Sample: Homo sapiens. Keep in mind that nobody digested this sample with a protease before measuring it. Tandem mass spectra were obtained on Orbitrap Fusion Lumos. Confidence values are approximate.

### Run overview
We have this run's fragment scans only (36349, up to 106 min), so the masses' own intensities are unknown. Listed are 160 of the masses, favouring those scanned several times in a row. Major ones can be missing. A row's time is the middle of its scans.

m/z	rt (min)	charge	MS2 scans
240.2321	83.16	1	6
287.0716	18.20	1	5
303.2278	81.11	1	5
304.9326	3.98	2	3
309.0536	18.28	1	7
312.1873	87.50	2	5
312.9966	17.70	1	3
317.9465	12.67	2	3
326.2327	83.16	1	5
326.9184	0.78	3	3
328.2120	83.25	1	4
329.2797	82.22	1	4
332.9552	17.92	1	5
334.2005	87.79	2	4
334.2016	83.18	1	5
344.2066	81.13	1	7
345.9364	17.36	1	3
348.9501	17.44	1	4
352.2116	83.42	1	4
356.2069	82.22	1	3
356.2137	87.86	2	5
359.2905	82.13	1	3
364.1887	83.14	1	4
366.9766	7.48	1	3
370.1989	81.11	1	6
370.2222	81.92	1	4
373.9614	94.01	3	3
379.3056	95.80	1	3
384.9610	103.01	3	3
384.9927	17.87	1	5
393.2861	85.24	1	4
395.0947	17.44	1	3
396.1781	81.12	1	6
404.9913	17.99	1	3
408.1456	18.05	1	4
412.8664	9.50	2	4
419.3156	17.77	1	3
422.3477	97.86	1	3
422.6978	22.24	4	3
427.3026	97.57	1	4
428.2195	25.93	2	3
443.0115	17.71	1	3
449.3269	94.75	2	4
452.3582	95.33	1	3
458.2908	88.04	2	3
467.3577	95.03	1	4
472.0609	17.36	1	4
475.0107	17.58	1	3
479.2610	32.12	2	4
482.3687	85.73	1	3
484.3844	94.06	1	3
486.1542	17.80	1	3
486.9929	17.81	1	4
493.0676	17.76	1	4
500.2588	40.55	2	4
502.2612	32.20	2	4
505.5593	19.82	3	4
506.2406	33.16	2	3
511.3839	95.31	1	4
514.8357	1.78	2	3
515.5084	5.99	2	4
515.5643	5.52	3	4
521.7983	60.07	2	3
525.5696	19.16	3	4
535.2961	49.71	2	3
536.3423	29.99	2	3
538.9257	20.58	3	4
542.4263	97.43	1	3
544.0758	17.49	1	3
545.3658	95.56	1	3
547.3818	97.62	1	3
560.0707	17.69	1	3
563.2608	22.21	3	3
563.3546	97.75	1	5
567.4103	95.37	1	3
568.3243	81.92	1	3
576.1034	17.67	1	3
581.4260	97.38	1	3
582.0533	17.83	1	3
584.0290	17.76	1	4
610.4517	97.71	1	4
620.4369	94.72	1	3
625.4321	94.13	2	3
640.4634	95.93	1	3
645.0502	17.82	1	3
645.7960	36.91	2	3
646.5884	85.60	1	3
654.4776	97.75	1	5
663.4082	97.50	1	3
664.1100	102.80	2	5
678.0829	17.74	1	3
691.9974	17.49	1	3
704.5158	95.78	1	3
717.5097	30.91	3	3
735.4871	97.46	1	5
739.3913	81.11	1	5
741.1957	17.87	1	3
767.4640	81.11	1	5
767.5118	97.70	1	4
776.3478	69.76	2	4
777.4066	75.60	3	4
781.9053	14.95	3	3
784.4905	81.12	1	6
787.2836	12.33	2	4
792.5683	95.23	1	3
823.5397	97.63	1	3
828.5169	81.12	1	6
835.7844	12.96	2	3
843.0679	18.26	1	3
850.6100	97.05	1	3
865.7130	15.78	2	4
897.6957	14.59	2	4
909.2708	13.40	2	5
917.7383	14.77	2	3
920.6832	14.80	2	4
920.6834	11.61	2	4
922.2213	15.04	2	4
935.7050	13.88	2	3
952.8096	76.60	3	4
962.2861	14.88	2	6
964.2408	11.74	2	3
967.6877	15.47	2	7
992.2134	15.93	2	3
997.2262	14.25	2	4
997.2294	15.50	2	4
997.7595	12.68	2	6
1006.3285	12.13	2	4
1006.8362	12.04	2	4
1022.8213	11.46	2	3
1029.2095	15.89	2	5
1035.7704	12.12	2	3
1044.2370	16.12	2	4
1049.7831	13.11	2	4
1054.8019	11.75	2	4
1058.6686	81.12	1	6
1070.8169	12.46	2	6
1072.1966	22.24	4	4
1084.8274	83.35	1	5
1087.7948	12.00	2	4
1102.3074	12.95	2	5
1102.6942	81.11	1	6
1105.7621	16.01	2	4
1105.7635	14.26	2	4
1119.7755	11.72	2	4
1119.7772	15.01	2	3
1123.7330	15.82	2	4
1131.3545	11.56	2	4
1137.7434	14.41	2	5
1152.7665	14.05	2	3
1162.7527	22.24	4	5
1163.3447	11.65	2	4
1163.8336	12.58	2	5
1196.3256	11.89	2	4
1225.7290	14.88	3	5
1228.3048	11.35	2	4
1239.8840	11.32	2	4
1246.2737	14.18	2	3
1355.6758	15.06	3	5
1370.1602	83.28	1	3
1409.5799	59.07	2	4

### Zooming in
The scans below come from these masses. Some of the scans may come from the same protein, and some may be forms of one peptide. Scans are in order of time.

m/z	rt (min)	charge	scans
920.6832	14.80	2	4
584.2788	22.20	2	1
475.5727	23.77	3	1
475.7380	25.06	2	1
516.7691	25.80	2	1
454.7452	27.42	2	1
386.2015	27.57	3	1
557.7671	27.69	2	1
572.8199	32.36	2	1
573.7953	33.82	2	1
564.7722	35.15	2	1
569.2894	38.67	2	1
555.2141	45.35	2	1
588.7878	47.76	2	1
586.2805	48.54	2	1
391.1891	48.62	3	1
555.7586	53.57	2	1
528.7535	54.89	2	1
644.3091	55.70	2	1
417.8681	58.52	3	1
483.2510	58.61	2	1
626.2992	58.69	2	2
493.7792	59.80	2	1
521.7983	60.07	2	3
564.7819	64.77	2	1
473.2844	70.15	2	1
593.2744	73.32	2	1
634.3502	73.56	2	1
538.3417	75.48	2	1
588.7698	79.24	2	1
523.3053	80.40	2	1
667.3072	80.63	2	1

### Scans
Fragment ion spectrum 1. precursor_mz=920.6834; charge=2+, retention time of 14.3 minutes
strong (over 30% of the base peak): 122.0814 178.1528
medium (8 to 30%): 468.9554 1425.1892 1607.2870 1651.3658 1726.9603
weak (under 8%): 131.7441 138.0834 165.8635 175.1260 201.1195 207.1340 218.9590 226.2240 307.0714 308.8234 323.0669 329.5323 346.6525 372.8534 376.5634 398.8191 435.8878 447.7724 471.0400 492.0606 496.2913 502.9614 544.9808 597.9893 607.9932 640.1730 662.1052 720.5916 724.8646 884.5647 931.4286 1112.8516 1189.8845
Assigned peaks: nothing assigned
Candidate sequences: none found

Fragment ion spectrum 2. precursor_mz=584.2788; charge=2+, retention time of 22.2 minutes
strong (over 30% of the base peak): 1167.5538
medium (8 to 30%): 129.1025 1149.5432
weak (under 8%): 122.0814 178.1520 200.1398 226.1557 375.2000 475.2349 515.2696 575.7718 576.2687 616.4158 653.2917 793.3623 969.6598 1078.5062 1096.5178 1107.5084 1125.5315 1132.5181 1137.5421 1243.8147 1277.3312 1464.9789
Assigned peaks: y(3) = 375.2000, b(7)++ = 475.2349, b(4) = 515.2696, prec-NH3++ = 575.7718, y(5) = 653.2917, b(6) = 793.3623, b(8) = 1078.5062, prec = 1167.5538
Candidate sequences:
  RRSDYDREA (high)

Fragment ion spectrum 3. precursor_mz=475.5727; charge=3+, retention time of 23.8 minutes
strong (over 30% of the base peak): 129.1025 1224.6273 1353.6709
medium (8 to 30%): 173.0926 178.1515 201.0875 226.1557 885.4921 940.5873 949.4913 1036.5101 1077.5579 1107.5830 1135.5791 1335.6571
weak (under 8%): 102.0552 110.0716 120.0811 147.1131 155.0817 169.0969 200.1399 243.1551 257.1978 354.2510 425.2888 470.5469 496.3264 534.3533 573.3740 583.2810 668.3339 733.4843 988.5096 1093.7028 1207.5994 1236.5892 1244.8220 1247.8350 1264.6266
Assigned peaks: imm E = 102.0552, imm H = 110.0716, imm F = 120.0811, a(2) = 173.0926, b(2) = 201.0875, b(11)++ = 668.3339, y(9) = 1077.5579, y(10)-NH3 = 1207.5994, y(10) = 1224.6273, b(10) = 1236.5892, b(11) = 1335.6571, y(11) = 1353.6709
Candidate sequences:
  AEFNEHRKSHVA (high)

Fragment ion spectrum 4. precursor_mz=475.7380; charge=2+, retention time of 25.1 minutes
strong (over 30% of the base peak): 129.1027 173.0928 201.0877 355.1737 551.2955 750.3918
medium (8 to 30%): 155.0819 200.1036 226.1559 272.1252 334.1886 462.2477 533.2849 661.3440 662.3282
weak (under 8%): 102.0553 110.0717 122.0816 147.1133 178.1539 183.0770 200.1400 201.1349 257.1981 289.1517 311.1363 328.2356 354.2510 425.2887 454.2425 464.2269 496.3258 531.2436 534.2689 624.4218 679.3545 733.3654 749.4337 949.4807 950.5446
Assigned peaks: imm E = 102.0553, imm H = 110.0717, a(2) = 173.0928, b(2)-H2O = 183.0770, y(2)-H2O = 200.1036, b(2) = 201.0877, b(3) = 272.1252, int PVH = 334.1886, y(3) = 355.1737, y(4) = 454.2425, int QPVH = 462.2477, y(5)-NH3 = 534.2689, y(5) = 551.2955, y(6)-NH3 = 662.3282, y(6) = 679.3545, b(7) = 733.3654, y(7) = 750.3918
Candidate sequences:
  AEAQPVHQA (very high)

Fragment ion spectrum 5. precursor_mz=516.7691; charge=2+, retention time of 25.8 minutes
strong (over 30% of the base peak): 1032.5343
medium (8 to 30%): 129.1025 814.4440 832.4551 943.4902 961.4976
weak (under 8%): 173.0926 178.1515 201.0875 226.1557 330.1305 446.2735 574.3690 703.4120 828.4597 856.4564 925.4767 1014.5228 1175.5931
Assigned peaks: a(2) = 173.0926, b(2) = 201.0875, b(3) = 330.1305, y(4) = 446.2735, y(5) = 574.3690, y(6) = 703.4120, y(7)-H2O = 814.4440, a(7) = 828.4597, y(7) = 832.4551, b(7) = 856.4564, b(8)-H2O = 925.4767, b(8) = 943.4902, y(8) = 961.4976, prec = 1032.5343
Candidate sequences:
  AEEEKRLSA (very high)

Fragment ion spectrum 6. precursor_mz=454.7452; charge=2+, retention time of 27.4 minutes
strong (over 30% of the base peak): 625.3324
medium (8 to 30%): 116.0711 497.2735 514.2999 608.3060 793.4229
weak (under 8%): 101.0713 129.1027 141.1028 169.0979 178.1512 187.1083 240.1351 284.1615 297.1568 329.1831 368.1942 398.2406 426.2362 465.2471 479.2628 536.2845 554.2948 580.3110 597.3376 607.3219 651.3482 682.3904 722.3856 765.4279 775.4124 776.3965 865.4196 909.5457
Assigned peaks: imm Q = 101.0713, y(1) = 116.0711, y(2)-H2O = 169.0979, y(2) = 187.1083, b(2)-H2O = 240.1351, y(3) = 284.1615, int PAQ = 297.1568, b(3) = 329.1831, int APAQ = 368.1942, a(4) = 398.2406, b(4) = 426.2362, int PAQPA = 465.2471, b(5)-H2O = 479.2628, b(5) = 497.2735, y(6) = 580.3110, a(6) = 597.3376, b(6)-H2O = 607.3219, b(6)-NH3 = 608.3060, b(6) = 625.3324, y(7) = 651.3482, b(7) = 722.3856, a(8) = 765.4279, b(8)-H2O = 775.4124, b(8)-NH3 = 776.3965, b(8) = 793.4229
Candidate sequences:
  KEAPAQPAP (very high)

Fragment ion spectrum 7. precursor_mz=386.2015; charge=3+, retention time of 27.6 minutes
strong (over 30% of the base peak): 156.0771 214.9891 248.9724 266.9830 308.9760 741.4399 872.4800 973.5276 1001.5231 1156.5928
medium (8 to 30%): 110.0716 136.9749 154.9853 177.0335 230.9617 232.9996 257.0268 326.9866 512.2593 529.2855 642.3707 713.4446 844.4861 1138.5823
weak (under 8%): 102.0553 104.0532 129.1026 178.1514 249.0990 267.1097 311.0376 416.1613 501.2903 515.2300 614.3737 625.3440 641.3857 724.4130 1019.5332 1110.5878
Assigned peaks: imm E = 102.0553, imm M = 104.0532, imm H = 110.0716, y(1) = 156.0771, y(2)-H2O = 267.1097, y(3) = 416.1613, a(4) = 501.2903, b(4)-NH3 = 512.2593, y(4) = 515.2300, b(4) = 529.2855, a(5) = 614.3737, b(5)-NH3 = 625.3440, b(5) = 642.3707, a(6) = 713.4446, b(6)-NH3 = 724.4130, b(6) = 741.4399, a(7) = 844.4861, b(7) = 872.4800, a(8) = 973.5276, b(8) = 1001.5231, prec = 1156.5928
Candidate sequences:
  RRSEIVMEH (very high)

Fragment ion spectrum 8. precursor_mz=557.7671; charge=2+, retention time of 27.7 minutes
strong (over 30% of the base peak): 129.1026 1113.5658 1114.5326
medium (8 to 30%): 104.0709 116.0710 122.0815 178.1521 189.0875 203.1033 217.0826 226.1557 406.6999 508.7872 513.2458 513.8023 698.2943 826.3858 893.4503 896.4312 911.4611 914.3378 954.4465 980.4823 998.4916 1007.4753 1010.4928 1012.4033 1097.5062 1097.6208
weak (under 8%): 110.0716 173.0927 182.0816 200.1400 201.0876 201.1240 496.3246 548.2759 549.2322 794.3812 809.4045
Assigned peaks: imm H = 110.0716, a(2) = 189.0875, b(2) = 217.0826, b(9)++ = 513.2458, b(6) = 698.2943, y(7)-H2O = 809.4045, b(7) = 826.3858, b(8) = 954.4465, b(9)-H2O = 1007.4753, prec = 1114.5326
Candidate sequences:
  SEASHWKQAA (high)

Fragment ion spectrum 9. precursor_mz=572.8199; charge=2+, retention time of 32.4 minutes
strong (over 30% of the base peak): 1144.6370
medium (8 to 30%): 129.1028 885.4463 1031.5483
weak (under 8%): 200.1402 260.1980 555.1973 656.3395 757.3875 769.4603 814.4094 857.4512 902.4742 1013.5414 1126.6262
Assigned peaks: y(2) = 260.1980, b(5) = 656.3395, b(6) = 757.3875, b(7) = 814.4094, a(8) = 857.4512, b(8) = 885.4463, b(9) = 1013.5414, prec = 1144.6370
Candidate sequences:
  RLQEETGAKI (very high)

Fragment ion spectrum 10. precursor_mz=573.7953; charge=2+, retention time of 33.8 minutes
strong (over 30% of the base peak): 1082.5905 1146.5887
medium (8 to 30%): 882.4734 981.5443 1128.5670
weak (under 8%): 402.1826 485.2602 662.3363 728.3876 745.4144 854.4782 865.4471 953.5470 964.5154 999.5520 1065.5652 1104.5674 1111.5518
Assigned peaks: y(3) = 402.1826, b(4) = 485.2602, y(5) = 662.3363, b(6)-NH3 = 728.3876, b(6) = 745.4144, a(7) = 854.4782, b(7)-NH3 = 865.4471, b(7) = 882.4734, a(8) = 953.5470, b(8)-NH3 = 964.5154, b(8) = 981.5443, prec = 1146.5887
Candidate sequences:
  RRGDFIHVM(ox) (high)

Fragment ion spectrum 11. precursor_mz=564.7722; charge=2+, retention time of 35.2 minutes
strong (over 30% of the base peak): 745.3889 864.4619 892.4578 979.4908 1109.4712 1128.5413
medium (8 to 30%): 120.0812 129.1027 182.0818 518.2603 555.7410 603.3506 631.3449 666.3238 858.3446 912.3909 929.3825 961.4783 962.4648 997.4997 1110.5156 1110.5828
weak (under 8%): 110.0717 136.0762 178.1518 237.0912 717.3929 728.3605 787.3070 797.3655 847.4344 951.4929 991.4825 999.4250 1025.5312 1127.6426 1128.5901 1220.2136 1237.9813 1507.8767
Assigned peaks: imm H = 110.0717, imm F = 120.0812, y(2) = 237.0912, b(4) = 518.2603, a(5) = 603.3506, b(5) = 631.3449, a(6) = 717.3929, b(6)-NH3 = 728.3605, b(6) = 745.3889, a(7) = 864.4619, b(7) = 892.4578, a(8) = 951.4929, b(8)-H2O = 961.4783, b(8)-NH3 = 962.4648, b(8) = 979.4908, y(8) = 991.4825, prec = 1128.5413
Candidate sequences:
  HRSHLNFSM (very high)

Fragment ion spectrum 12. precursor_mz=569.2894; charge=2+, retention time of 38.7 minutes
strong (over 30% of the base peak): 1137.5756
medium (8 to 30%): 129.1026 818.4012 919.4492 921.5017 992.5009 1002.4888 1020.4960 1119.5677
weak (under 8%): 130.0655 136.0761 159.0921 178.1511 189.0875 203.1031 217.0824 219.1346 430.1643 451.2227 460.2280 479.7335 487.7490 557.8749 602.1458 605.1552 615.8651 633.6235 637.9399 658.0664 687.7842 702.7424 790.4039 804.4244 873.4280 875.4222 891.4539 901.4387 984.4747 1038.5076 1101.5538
Assigned peaks: imm W = 159.0921, a(2) = 189.0875, b(2) = 217.0824, y(2) = 219.1346, b(7)-H2O++ = 451.2227, b(7)++ = 460.2280, a(6) = 790.4039, b(6) = 818.4012, a(7) = 891.4539, b(7)-H2O = 901.4387, b(7) = 919.4492, y(7) = 921.5017, a(8) = 992.5009, b(8)-H2O = 1002.4888, b(8) = 1020.4960, prec = 1137.5756
Candidate sequences:
  SEKRMWTTV (very high)

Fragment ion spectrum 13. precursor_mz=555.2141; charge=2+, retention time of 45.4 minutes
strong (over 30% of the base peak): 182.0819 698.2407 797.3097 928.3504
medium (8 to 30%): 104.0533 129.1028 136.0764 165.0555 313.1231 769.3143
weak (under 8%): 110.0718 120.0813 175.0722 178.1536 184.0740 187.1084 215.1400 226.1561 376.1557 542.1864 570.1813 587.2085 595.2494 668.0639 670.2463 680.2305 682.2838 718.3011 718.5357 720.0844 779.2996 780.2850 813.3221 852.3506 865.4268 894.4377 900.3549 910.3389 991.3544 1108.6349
Assigned peaks: imm M = 104.0533, imm H = 110.0718, imm Y = 136.0764, a(2) = 175.0722, y(1) = 182.0819, y(2) = 313.1231, a(5) = 542.1864, b(5) = 570.1813, a(6) = 670.2463, b(6)-H2O = 680.2305, b(6) = 698.2407, a(7) = 769.3143, b(7)-H2O = 779.2996, b(7)-NH3 = 780.2850, b(7) = 797.3097, a(8) = 900.3549, b(8)-H2O = 910.3389, b(8) = 928.3504
Candidate sequences:
  DSDDHQVMY (very high)

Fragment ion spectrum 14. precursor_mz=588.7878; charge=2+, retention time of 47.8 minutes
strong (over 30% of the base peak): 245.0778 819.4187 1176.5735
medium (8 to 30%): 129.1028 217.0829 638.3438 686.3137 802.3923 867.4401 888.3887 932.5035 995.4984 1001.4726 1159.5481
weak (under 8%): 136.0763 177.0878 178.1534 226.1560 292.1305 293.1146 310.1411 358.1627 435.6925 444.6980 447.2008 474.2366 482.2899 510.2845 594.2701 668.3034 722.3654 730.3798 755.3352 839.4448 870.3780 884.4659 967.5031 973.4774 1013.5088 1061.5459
Assigned peaks: imm Y = 136.0763, a(2) = 217.0829, int PK = 226.1560, b(2) = 245.0778, y(2)-H2O = 292.1305, y(2)-NH3 = 293.1146, y(2) = 310.1411, b(3) = 358.1627, y(3) = 447.2008, int PKFH = 510.2845, y(4) = 594.2701, int PKFHQ = 638.3438, y(5) = 722.3654, b(6) = 730.3798, y(6)-NH3 = 802.3923, y(6) = 819.4187, a(7) = 839.4448, b(7) = 867.4401, y(7) = 932.5035, a(8) = 967.5031, b(8) = 995.4984, y(8) = 1061.5459, prec = 1176.5735
Candidate sequences:
  DELPKFHQY (very high)

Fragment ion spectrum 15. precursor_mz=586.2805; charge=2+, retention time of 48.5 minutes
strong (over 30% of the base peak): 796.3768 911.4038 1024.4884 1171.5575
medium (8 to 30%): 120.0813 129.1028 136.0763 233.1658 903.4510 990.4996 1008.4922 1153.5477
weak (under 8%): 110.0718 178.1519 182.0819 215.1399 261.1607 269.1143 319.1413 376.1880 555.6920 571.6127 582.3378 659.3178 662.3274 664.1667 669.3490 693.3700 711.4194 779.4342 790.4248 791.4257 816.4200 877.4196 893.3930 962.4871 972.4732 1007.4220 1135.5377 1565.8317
Assigned peaks: imm H = 110.0718, imm F = 120.0813, imm Y = 136.0763, y(1) = 182.0819, a(2) = 233.1658, b(2) = 261.1607, y(2) = 269.1143, b(3) = 376.1880, y(5) = 659.3178, b(5) = 669.3490, y(6) = 796.3768, b(6) = 816.4200, y(7)-H2O = 893.3930, b(7) = 903.4510, y(7) = 911.4038, b(8)-H2O = 972.4732, y(8) = 1024.4884, prec = 1171.5575
Candidate sequences:
  FLDHRFSSY (very high)

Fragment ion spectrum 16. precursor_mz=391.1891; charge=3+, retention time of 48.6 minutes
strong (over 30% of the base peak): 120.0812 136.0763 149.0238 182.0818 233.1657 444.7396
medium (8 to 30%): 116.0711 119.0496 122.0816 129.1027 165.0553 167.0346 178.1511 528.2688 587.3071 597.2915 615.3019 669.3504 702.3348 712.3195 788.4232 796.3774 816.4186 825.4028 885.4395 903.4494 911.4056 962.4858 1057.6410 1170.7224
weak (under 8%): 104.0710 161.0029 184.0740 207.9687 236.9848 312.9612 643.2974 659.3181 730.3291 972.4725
The same neutral mass as scan 15, at another charge and at about the same time. Shared peaks include that scan's b(5), b(6), b(7), y(1), y(5), y(6) and y(7).
Assigned peaks: imm F = 120.0812, imm Y = 136.0763, y(1) = 182.0818, a(2) = 233.1657, int HRFS = 528.2688, y(5) = 659.3181, b(5) = 669.3504, a(6) = 788.4232, y(6) = 796.3774, b(6) = 816.4186, b(7)-H2O = 885.4395, b(7) = 903.4494, y(7) = 911.4056, b(8)-H2O = 972.4725
Candidate sequences:
  FLDHRFSSY (very high)

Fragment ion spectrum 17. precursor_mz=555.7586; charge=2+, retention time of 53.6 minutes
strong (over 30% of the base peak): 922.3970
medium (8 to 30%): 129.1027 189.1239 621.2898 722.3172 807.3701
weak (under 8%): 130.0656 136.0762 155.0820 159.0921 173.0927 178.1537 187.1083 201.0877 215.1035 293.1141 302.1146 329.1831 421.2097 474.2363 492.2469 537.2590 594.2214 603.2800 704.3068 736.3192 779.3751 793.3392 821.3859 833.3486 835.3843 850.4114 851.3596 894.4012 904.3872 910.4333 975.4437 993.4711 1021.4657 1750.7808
Assigned peaks: imm Y = 136.0762, imm W = 159.0921, a(2) = 173.0927, int DV-CO = 187.1083, y(2) = 189.1239, b(2) = 201.0877, int DV = 215.1035, int YE = 293.1141, int WD = 302.1146, b(3) = 329.1831, int EKY = 421.2097, b(4)-H2O = 474.2363, b(4) = 492.2469, int YEWD = 594.2214, b(5)-H2O = 603.2800, b(5) = 621.2898, a(6) = 779.3751, b(6) = 807.3701, a(7) = 894.4012, b(7)-H2O = 904.3872, y(7) = 910.4333, b(7) = 922.3970, a(8) = 993.4711, b(8) = 1021.4657
Candidate sequences:
  AEKYEWDVA (very high)

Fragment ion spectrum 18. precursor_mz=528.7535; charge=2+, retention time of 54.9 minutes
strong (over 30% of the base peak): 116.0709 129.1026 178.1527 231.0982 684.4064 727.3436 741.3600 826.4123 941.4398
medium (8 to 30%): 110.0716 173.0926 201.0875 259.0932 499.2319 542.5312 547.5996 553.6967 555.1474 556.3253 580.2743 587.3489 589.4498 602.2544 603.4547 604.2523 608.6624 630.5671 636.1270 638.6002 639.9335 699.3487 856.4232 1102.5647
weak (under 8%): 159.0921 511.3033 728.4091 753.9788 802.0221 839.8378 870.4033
Assigned peaks: imm H = 110.0716, y(1) = 116.0709, a(2) = 173.0926, b(2) = 201.0875, y(2) = 231.0982, int HFVD = 499.2319, b(5) = 580.2743, a(6) = 699.3487, b(6) = 727.3436, b(7) = 826.4123, y(7) = 856.4232, b(8) = 941.4398
Candidate sequences:
  AEIEHFVDP (very high)

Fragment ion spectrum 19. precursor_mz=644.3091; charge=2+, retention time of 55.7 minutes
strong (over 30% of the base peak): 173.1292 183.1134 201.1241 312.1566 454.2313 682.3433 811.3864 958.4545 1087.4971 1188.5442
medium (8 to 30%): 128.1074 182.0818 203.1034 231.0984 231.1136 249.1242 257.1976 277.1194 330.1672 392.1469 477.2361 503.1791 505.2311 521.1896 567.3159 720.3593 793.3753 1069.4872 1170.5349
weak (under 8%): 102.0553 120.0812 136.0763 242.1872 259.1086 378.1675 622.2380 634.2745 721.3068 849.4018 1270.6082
Assigned peaks: imm E = 102.0553, imm F = 120.0812, imm Y = 136.0763, a(2) = 173.1292, y(1) = 182.0818, b(2)-H2O = 183.1134, b(2) = 201.1241, int TE-CO = 203.1034, int TE = 231.0984, int IK = 242.1872, int EF-CO = 249.1242, int EF-H2O = 259.1086, int EF = 277.1194, b(3)-H2O = 312.1566, b(3) = 330.1672, int TEF = 378.1675, int FED = 392.1469, y(4) = 454.2313, b(4) = 477.2361, int FEDI = 505.2311, int EFED = 521.1896, y(5) = 567.3159, y(6) = 682.3433, b(6) = 721.3068, y(7)-H2O = 793.3753, y(7) = 811.3864, y(8) = 958.4545, y(9)-H2O = 1069.4872, y(9) = 1087.4971, y(10)-H2O = 1170.5349, y(10) = 1188.5442
Candidate sequences:
  VTEFEDIKSGY (very high)

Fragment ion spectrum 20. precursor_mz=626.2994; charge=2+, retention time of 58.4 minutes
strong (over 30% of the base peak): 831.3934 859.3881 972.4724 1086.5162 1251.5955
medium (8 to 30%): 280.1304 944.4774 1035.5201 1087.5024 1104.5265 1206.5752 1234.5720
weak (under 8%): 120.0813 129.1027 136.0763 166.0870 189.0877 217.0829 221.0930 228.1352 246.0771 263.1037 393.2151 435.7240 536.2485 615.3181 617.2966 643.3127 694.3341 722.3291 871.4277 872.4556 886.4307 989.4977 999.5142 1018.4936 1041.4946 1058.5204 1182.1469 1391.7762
Assigned peaks: imm F = 120.0813, imm Y = 136.0763, y(1) = 166.0870, a(2) = 189.0877, b(2) = 217.0829, int IN = 228.1352, y(2)-NH3 = 263.1037, y(2) = 280.1304, y(3) = 393.2151, b(4) = 536.2485, prec-H2O++ = 617.2966, int YRWH = 643.3127, a(5) = 694.3341, b(5) = 722.3291, a(6) = 831.3934, b(6) = 859.3881, y(6) = 872.4556, a(7) = 944.4774, b(7) = 972.4724, y(7)-NH3 = 1018.4936, y(7) = 1035.5201, a(8) = 1058.5204, b(8) = 1086.5162, prec = 1251.5955
Candidate sequences:
  SEYRWHINF (very high)

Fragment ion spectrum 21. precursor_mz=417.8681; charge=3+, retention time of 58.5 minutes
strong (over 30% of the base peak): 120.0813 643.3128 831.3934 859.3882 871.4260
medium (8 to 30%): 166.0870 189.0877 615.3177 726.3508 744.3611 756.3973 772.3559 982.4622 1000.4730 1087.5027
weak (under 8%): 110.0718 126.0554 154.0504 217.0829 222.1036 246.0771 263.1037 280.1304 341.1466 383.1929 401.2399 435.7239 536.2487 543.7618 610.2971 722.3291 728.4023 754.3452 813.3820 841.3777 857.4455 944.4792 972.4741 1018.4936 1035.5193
The same neutral mass as scan 20, in a different charge state and at about the same time. The peaks in common include scan 20's b(2), b(4), b(5), b(6), b(7), y(1), y(2) and y(7).
Assigned peaks: imm H = 110.0718, imm F = 120.0813, y(1) = 166.0870, a(2) = 189.0877, b(2) = 217.0829, y(2)-NH3 = 263.1037, y(2) = 280.1304, b(4) = 536.2487, b(8)++ = 543.7618, int YRWH = 643.3128, b(5) = 722.3291, a(6) = 831.3934, b(6)-H2O = 841.3777, b(6) = 859.3882, a(7) = 944.4792, b(7) = 972.4741, y(7)-NH3 = 1018.4936, y(7) = 1035.5193
Candidate sequences:
  SEYRWHINF (very high)

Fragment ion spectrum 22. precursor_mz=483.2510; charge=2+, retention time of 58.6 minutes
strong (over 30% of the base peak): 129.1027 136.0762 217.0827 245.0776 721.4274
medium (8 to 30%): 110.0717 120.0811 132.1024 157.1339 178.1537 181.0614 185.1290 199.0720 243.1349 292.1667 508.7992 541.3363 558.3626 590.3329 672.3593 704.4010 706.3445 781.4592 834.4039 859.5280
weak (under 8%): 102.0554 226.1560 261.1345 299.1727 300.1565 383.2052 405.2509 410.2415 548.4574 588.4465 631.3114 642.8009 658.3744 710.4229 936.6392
Assigned peaks: imm E = 102.0554, y(1) = 132.1024, imm Y = 136.0762, a(2) = 217.0827, y(2)-NH3 = 243.1349, b(2) = 245.0776, int YK = 292.1667, y(3)-H2O = 299.1727, y(3)-NH3 = 300.1565, int YKI = 405.2509, y(5)-NH3 = 541.3363, y(5) = 558.3626, b(5)-H2O = 631.3114, y(6)-NH3 = 704.4010, b(6) = 706.3445, y(6) = 721.4274, b(7) = 834.4039
Candidate sequences:
  DEYKIGQL (very high)

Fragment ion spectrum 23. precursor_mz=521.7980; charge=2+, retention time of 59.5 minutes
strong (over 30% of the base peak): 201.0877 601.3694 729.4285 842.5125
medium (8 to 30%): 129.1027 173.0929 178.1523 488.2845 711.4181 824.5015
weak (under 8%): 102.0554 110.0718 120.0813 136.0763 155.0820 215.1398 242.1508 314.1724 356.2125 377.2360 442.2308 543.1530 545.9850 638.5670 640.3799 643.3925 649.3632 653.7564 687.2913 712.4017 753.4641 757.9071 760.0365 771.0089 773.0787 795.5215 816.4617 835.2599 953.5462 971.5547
Assigned peaks: imm E = 102.0554, a(2) = 173.0929, b(2) = 201.0877, int IQ = 242.1508, b(3) = 314.1724, b(6)++ = 356.2125, b(4) = 442.2308, y(4) = 488.2845, y(5) = 601.3694, b(6) = 711.4181, y(6)-NH3 = 712.4017, y(6) = 729.4285, b(7) = 824.5015, y(7) = 842.5125, b(8) = 953.5462, y(8) = 971.5547
Candidate sequences:
  AEIQIRIEA (very high)

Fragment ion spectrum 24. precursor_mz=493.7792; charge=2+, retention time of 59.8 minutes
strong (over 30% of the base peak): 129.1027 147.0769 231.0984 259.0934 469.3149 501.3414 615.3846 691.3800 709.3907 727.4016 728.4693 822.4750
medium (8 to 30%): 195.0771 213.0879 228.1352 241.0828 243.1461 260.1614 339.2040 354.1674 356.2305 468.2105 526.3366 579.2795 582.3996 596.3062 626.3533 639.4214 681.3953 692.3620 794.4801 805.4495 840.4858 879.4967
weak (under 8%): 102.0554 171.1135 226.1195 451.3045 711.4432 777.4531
Assigned peaks: a(1) = 102.0554, y(1) = 147.0769, int LN = 228.1352, a(2) = 231.0984, b(2)-H2O = 241.0828, int NK = 243.1461, b(2) = 259.0934, y(2) = 260.1614, b(3)-H2O = 354.1674, int LNK = 356.2305, b(4)-H2O = 468.2105, int LNKL = 469.3149, y(4) = 501.3414, b(5)-H2O = 596.3062, y(5) = 615.3846, b(6)-H2O = 709.3907, y(6)-NH3 = 711.4432, b(6) = 727.4016, y(6) = 728.4693, b(7)-H2O = 822.4750, b(7) = 840.4858
Candidate sequences:
  EELNKLIQ (very high)

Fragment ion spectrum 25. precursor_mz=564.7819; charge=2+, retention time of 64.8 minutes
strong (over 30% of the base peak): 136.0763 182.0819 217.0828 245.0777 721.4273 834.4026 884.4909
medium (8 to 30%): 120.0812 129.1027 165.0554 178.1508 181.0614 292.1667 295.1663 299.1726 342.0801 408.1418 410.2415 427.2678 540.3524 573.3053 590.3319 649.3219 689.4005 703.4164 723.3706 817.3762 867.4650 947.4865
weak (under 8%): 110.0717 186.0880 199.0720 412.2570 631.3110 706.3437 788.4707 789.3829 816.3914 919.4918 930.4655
Compared with scan 22, this peptide measures about 163.06 Da heavier. The peaks in common include scan 22's b(2), b(6) and b(7). Shifted by that mass: scan 22's y(1) to 295.1663 (y(2) here), y(5) to 721.4273 (y(6) here), y(6) to 884.4909 (y(7) here).
Assigned peaks: imm Y = 136.0763, y(1) = 182.0819, int GQ = 186.0880, a(2) = 217.0828, b(2) = 245.0777, int YK = 292.1667, y(2) = 295.1663, int IGQ = 299.1726, b(3) = 408.1418, int IGQL = 412.2570, int KIGQ = 427.2678, b(5)-H2O = 631.3110, b(5) = 649.3219, b(6) = 706.3437, y(6) = 721.4273, b(7)-H2O = 816.3914, b(7)-NH3 = 817.3762, b(7) = 834.4026, y(7)-NH3 = 867.4650, y(7) = 884.4909, a(8) = 919.4918, b(8)-NH3 = 930.4655, b(8) = 947.4865
Candidate sequences:
  DEYKIGQLY (very high)

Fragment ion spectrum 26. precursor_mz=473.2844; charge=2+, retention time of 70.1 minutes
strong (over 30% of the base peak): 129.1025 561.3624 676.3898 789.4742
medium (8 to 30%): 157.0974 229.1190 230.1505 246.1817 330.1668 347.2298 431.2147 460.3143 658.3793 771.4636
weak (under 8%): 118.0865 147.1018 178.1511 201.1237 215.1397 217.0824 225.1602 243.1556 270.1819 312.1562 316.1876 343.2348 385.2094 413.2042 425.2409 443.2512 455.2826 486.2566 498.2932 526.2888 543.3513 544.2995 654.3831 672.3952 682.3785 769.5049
Assigned peaks: y(1) = 118.0865, a(2) = 129.1025, b(2) = 157.0974, int LD-CO = 201.1237, int TL = 215.1397, int DT = 217.0824, int LD = 229.1190, int TK = 230.1505, y(2) = 246.1817, b(3) = 270.1819, int LDT-H2O = 312.1562, int TLT = 316.1876, int LDT = 330.1668, int LTK = 343.2348, y(3) = 347.2298, b(4) = 385.2094, int DTLT = 431.2147, int LDTL = 443.2512, y(4) = 460.3143, b(5) = 486.2566, y(5)-H2O = 543.3513, y(5) = 561.3624, y(6)-H2O = 658.3793, y(6) = 676.3898, b(7)-H2O = 682.3785, y(7)-H2O = 771.4636, y(7) = 789.4742
Candidate sequences:
  GVLDTLTKV (very high)

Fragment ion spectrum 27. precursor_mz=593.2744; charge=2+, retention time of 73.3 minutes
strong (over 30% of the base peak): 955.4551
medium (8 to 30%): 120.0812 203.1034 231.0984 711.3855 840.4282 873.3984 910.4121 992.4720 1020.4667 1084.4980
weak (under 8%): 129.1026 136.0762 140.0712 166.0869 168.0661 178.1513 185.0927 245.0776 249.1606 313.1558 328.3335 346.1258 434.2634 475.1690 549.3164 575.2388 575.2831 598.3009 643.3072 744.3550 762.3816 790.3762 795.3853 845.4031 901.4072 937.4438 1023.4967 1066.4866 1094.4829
Assigned peaks: imm F = 120.0812, y(1) = 166.0869, a(2) = 203.1034, b(2) = 231.0984, int ED = 245.0776, y(2) = 313.1558, b(3) = 346.1258, b(4) = 475.1690, y(4) = 598.3009, y(5) = 711.3855, b(6) = 744.3550, y(6) = 840.4282, a(7) = 845.4031, b(7) = 873.3984, y(7)-H2O = 937.4438, y(7) = 955.4551, a(8) = 992.4720, b(8) = 1020.4667, y(8)-H2O = 1066.4866, y(8) = 1084.4980
Candidate sequences:
  TEDELREFF (very high)

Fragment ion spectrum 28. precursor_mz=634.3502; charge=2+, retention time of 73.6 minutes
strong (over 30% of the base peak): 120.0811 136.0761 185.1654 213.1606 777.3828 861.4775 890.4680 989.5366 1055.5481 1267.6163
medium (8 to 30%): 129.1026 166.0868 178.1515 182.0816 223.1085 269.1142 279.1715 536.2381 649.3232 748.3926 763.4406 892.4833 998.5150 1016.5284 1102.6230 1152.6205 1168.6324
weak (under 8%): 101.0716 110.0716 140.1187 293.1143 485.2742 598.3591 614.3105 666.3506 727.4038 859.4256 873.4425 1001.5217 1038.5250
Assigned peaks: imm Q = 101.0716, imm F = 120.0811, imm Y = 136.0761, y(1) = 166.0868, a(2) = 185.1654, b(2) = 213.1606, y(2) = 279.1715, int YE = 293.1143, int KDIQ = 485.2742, int YEKD = 536.2381, b(6) = 748.3926, y(6) = 763.4406, b(7) = 861.4775, y(7) = 892.4833, b(8) = 989.5366, y(8)-NH3 = 1038.5250, y(8) = 1055.5481, b(9) = 1102.6230, y(9) = 1168.6324
Candidate sequences:
  VLYEKDIQLF (very high)

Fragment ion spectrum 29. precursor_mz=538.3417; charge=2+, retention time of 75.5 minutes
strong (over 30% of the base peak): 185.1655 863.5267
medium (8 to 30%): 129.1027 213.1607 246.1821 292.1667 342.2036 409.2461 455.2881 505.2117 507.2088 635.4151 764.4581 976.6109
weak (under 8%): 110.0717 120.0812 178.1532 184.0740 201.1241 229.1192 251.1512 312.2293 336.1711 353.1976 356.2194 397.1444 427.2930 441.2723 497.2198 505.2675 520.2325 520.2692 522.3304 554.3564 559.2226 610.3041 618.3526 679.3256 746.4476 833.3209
Assigned peaks: a(2) = 185.1655, int VE-CO = 201.1241, b(2) = 213.1607, int VE = 229.1192, y(2) = 246.1821, int YK = 292.1667, b(3) = 312.2293, int IVE = 342.2036, int ELI = 356.2194, y(3) = 409.2461, b(4) = 441.2723, int IVEL = 455.2881, y(4) = 522.3304, b(5) = 554.3564, y(5) = 635.4151, y(6)-H2O = 746.4476, y(6) = 764.4581, y(7) = 863.5267, y(8) = 976.6109
Candidate sequences:
  VIVELIYKV (very high)

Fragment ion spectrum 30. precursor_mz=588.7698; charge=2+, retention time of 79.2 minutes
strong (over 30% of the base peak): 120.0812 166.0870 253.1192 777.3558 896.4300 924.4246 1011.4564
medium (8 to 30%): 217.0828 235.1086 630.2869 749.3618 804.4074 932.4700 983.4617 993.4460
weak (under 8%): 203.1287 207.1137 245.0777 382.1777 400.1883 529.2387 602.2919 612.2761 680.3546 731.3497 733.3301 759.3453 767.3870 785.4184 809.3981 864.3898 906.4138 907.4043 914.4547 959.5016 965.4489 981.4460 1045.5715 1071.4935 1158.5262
Assigned peaks: imm F = 120.0812, y(1) = 166.0870, a(2) = 217.0828, y(2)-H2O = 235.1086, b(2) = 245.0777, y(2) = 253.1192, y(3)-H2O = 382.1777, y(3) = 400.1883, b(4) = 529.2387, a(5) = 602.2919, b(5)-H2O = 612.2761, b(5) = 630.2869, a(6) = 749.3618, b(6)-H2O = 759.3453, b(6) = 777.3558, y(6) = 804.4074, a(7) = 896.4300, b(7)-H2O = 906.4138, b(7)-NH3 = 907.4043, y(7)-H2O = 914.4547, b(7) = 924.4246, y(7) = 932.4700, a(8) = 983.4617, b(8)-H2O = 993.4460, b(8) = 1011.4564
Candidate sequences:
  DEQRTFFSF (very high)

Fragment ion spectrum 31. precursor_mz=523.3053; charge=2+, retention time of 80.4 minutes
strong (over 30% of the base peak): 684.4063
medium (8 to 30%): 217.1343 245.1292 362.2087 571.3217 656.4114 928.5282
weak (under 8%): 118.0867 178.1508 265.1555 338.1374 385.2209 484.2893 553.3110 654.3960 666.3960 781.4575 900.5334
Assigned peaks: y(1) = 118.0867, int PF-CO = 217.1343, int PF = 245.1292, y(2) = 265.1555, y(3) = 362.2087, b(3) = 385.2209, b(4) = 484.2893, b(5)-H2O = 553.3110, b(5) = 571.3217, a(6) = 656.4114, b(6)-H2O = 666.3960, b(6) = 684.4063, b(7) = 781.4575, a(8) = 900.5334, b(8) = 928.5282
Candidate sequences:
  RLDVSLPFV (very high)

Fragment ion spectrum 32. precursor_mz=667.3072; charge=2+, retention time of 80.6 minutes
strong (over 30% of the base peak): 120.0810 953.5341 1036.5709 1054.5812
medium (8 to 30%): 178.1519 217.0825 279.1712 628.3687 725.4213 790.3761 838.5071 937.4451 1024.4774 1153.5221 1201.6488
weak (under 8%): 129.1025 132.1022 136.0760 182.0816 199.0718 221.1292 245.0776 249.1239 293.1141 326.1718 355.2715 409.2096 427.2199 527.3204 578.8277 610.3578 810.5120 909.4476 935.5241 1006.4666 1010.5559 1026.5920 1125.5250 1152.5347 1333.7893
Assigned peaks: imm F = 120.0810, imm Y = 136.0760, y(1) = 182.0816, a(2) = 217.0825, b(2) = 245.0776, y(2)-NH3 = 293.1141, b(6) = 790.3761, a(7) = 909.4476, b(7) = 937.4451, b(8)-H2O = 1006.4666, b(8) = 1024.4774, b(9) = 1152.5347
Candidate sequences:
  DELREFFSQY (very high)

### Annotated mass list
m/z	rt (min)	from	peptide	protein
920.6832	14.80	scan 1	unknown	-
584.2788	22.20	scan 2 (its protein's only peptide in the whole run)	RRSDYDREA	RCN2 (rests on one peptide)
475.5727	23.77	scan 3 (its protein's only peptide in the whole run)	AEFNEHRKSHVA	ZNF275 (rests on one peptide)
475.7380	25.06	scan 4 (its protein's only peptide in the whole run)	AEAQPVHQA	ZNF148 (rests on one peptide)
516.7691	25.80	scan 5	AEEEKRLSA	SCRIB
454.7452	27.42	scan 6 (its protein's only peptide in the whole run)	KEAPAQPAP	SF3A2 (rests on one peptide)
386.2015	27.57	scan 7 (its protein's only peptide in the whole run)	RRSEIVMEH	HECTD1 (rests on one peptide)
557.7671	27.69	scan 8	SEASHWKQAA	PRMT9
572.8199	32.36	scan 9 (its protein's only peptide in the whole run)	RLQEETGAKI	KHDRBS1 (rests on one peptide)
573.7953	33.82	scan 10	RRGDFIHVM(ox)	GRB2
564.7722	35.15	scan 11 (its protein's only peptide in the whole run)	HRSHLNFSM	NUP153 (rests on one peptide)
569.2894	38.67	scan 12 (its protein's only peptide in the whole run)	SEKRMWTTV	ULBP2 (or a close relative) (rests on one peptide)
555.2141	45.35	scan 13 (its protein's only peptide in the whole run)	DSDDHQVMY	FRAS1 (rests on one peptide)
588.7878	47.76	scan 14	DELPKFHQY	DNMBP
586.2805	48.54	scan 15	FLDHRFSSY	ASNS
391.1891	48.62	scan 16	FLDHRFSSY	ASNS
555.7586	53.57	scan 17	AEKYEWDVA	EEF2
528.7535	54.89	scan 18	AEIEHFVDP	GARS1
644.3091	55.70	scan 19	VTEFEDIKSGY	SET (or a close relative)
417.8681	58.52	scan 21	SEYRWHINF	SCD
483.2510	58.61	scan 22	DEYKIGQL	PITPNC1
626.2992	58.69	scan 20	SEYRWHINF	SCD
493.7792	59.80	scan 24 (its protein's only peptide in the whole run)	EELNKLIQ	MB21D2 (rests on one peptide)
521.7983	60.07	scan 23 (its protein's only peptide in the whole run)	AEIQIRIEA	ATP5F1D (rests on one peptide)
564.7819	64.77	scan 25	DEYKIGQLY	PITPNC1
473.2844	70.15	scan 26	GVLDTLTKV	MYCBP
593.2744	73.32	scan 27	TEDELREFF	TARDBP
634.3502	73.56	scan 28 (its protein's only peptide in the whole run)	VLYEKDIQLF	AKTIP (rests on one peptide)
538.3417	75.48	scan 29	VIVELIYKV	COPB1
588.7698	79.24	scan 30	DEQRTFFSF	GARS1
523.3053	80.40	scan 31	RLDVSLPFV	MDC1
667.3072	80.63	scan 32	DELREFFSQY	TARDBP

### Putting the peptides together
- Scans 18 and 30: 2 peptides of Glycine--tRNA ligase (GARS1, P41250). These scans cover residues 349-357 and 599-607 of its 739 residues.
- Scans 22 and 25: 2 peptides of Cytoplasmic phosphatidylinositol transfer protein 1 (PITPNC1, Q9UKF7). These scans cover residues 15-23 of its 332 residues.
- Scans 27 and 32: 2 peptides of TAR DNA-binding protein 43 (TARDBP, Q13148). These scans cover residues 203-214 of its 414 residues.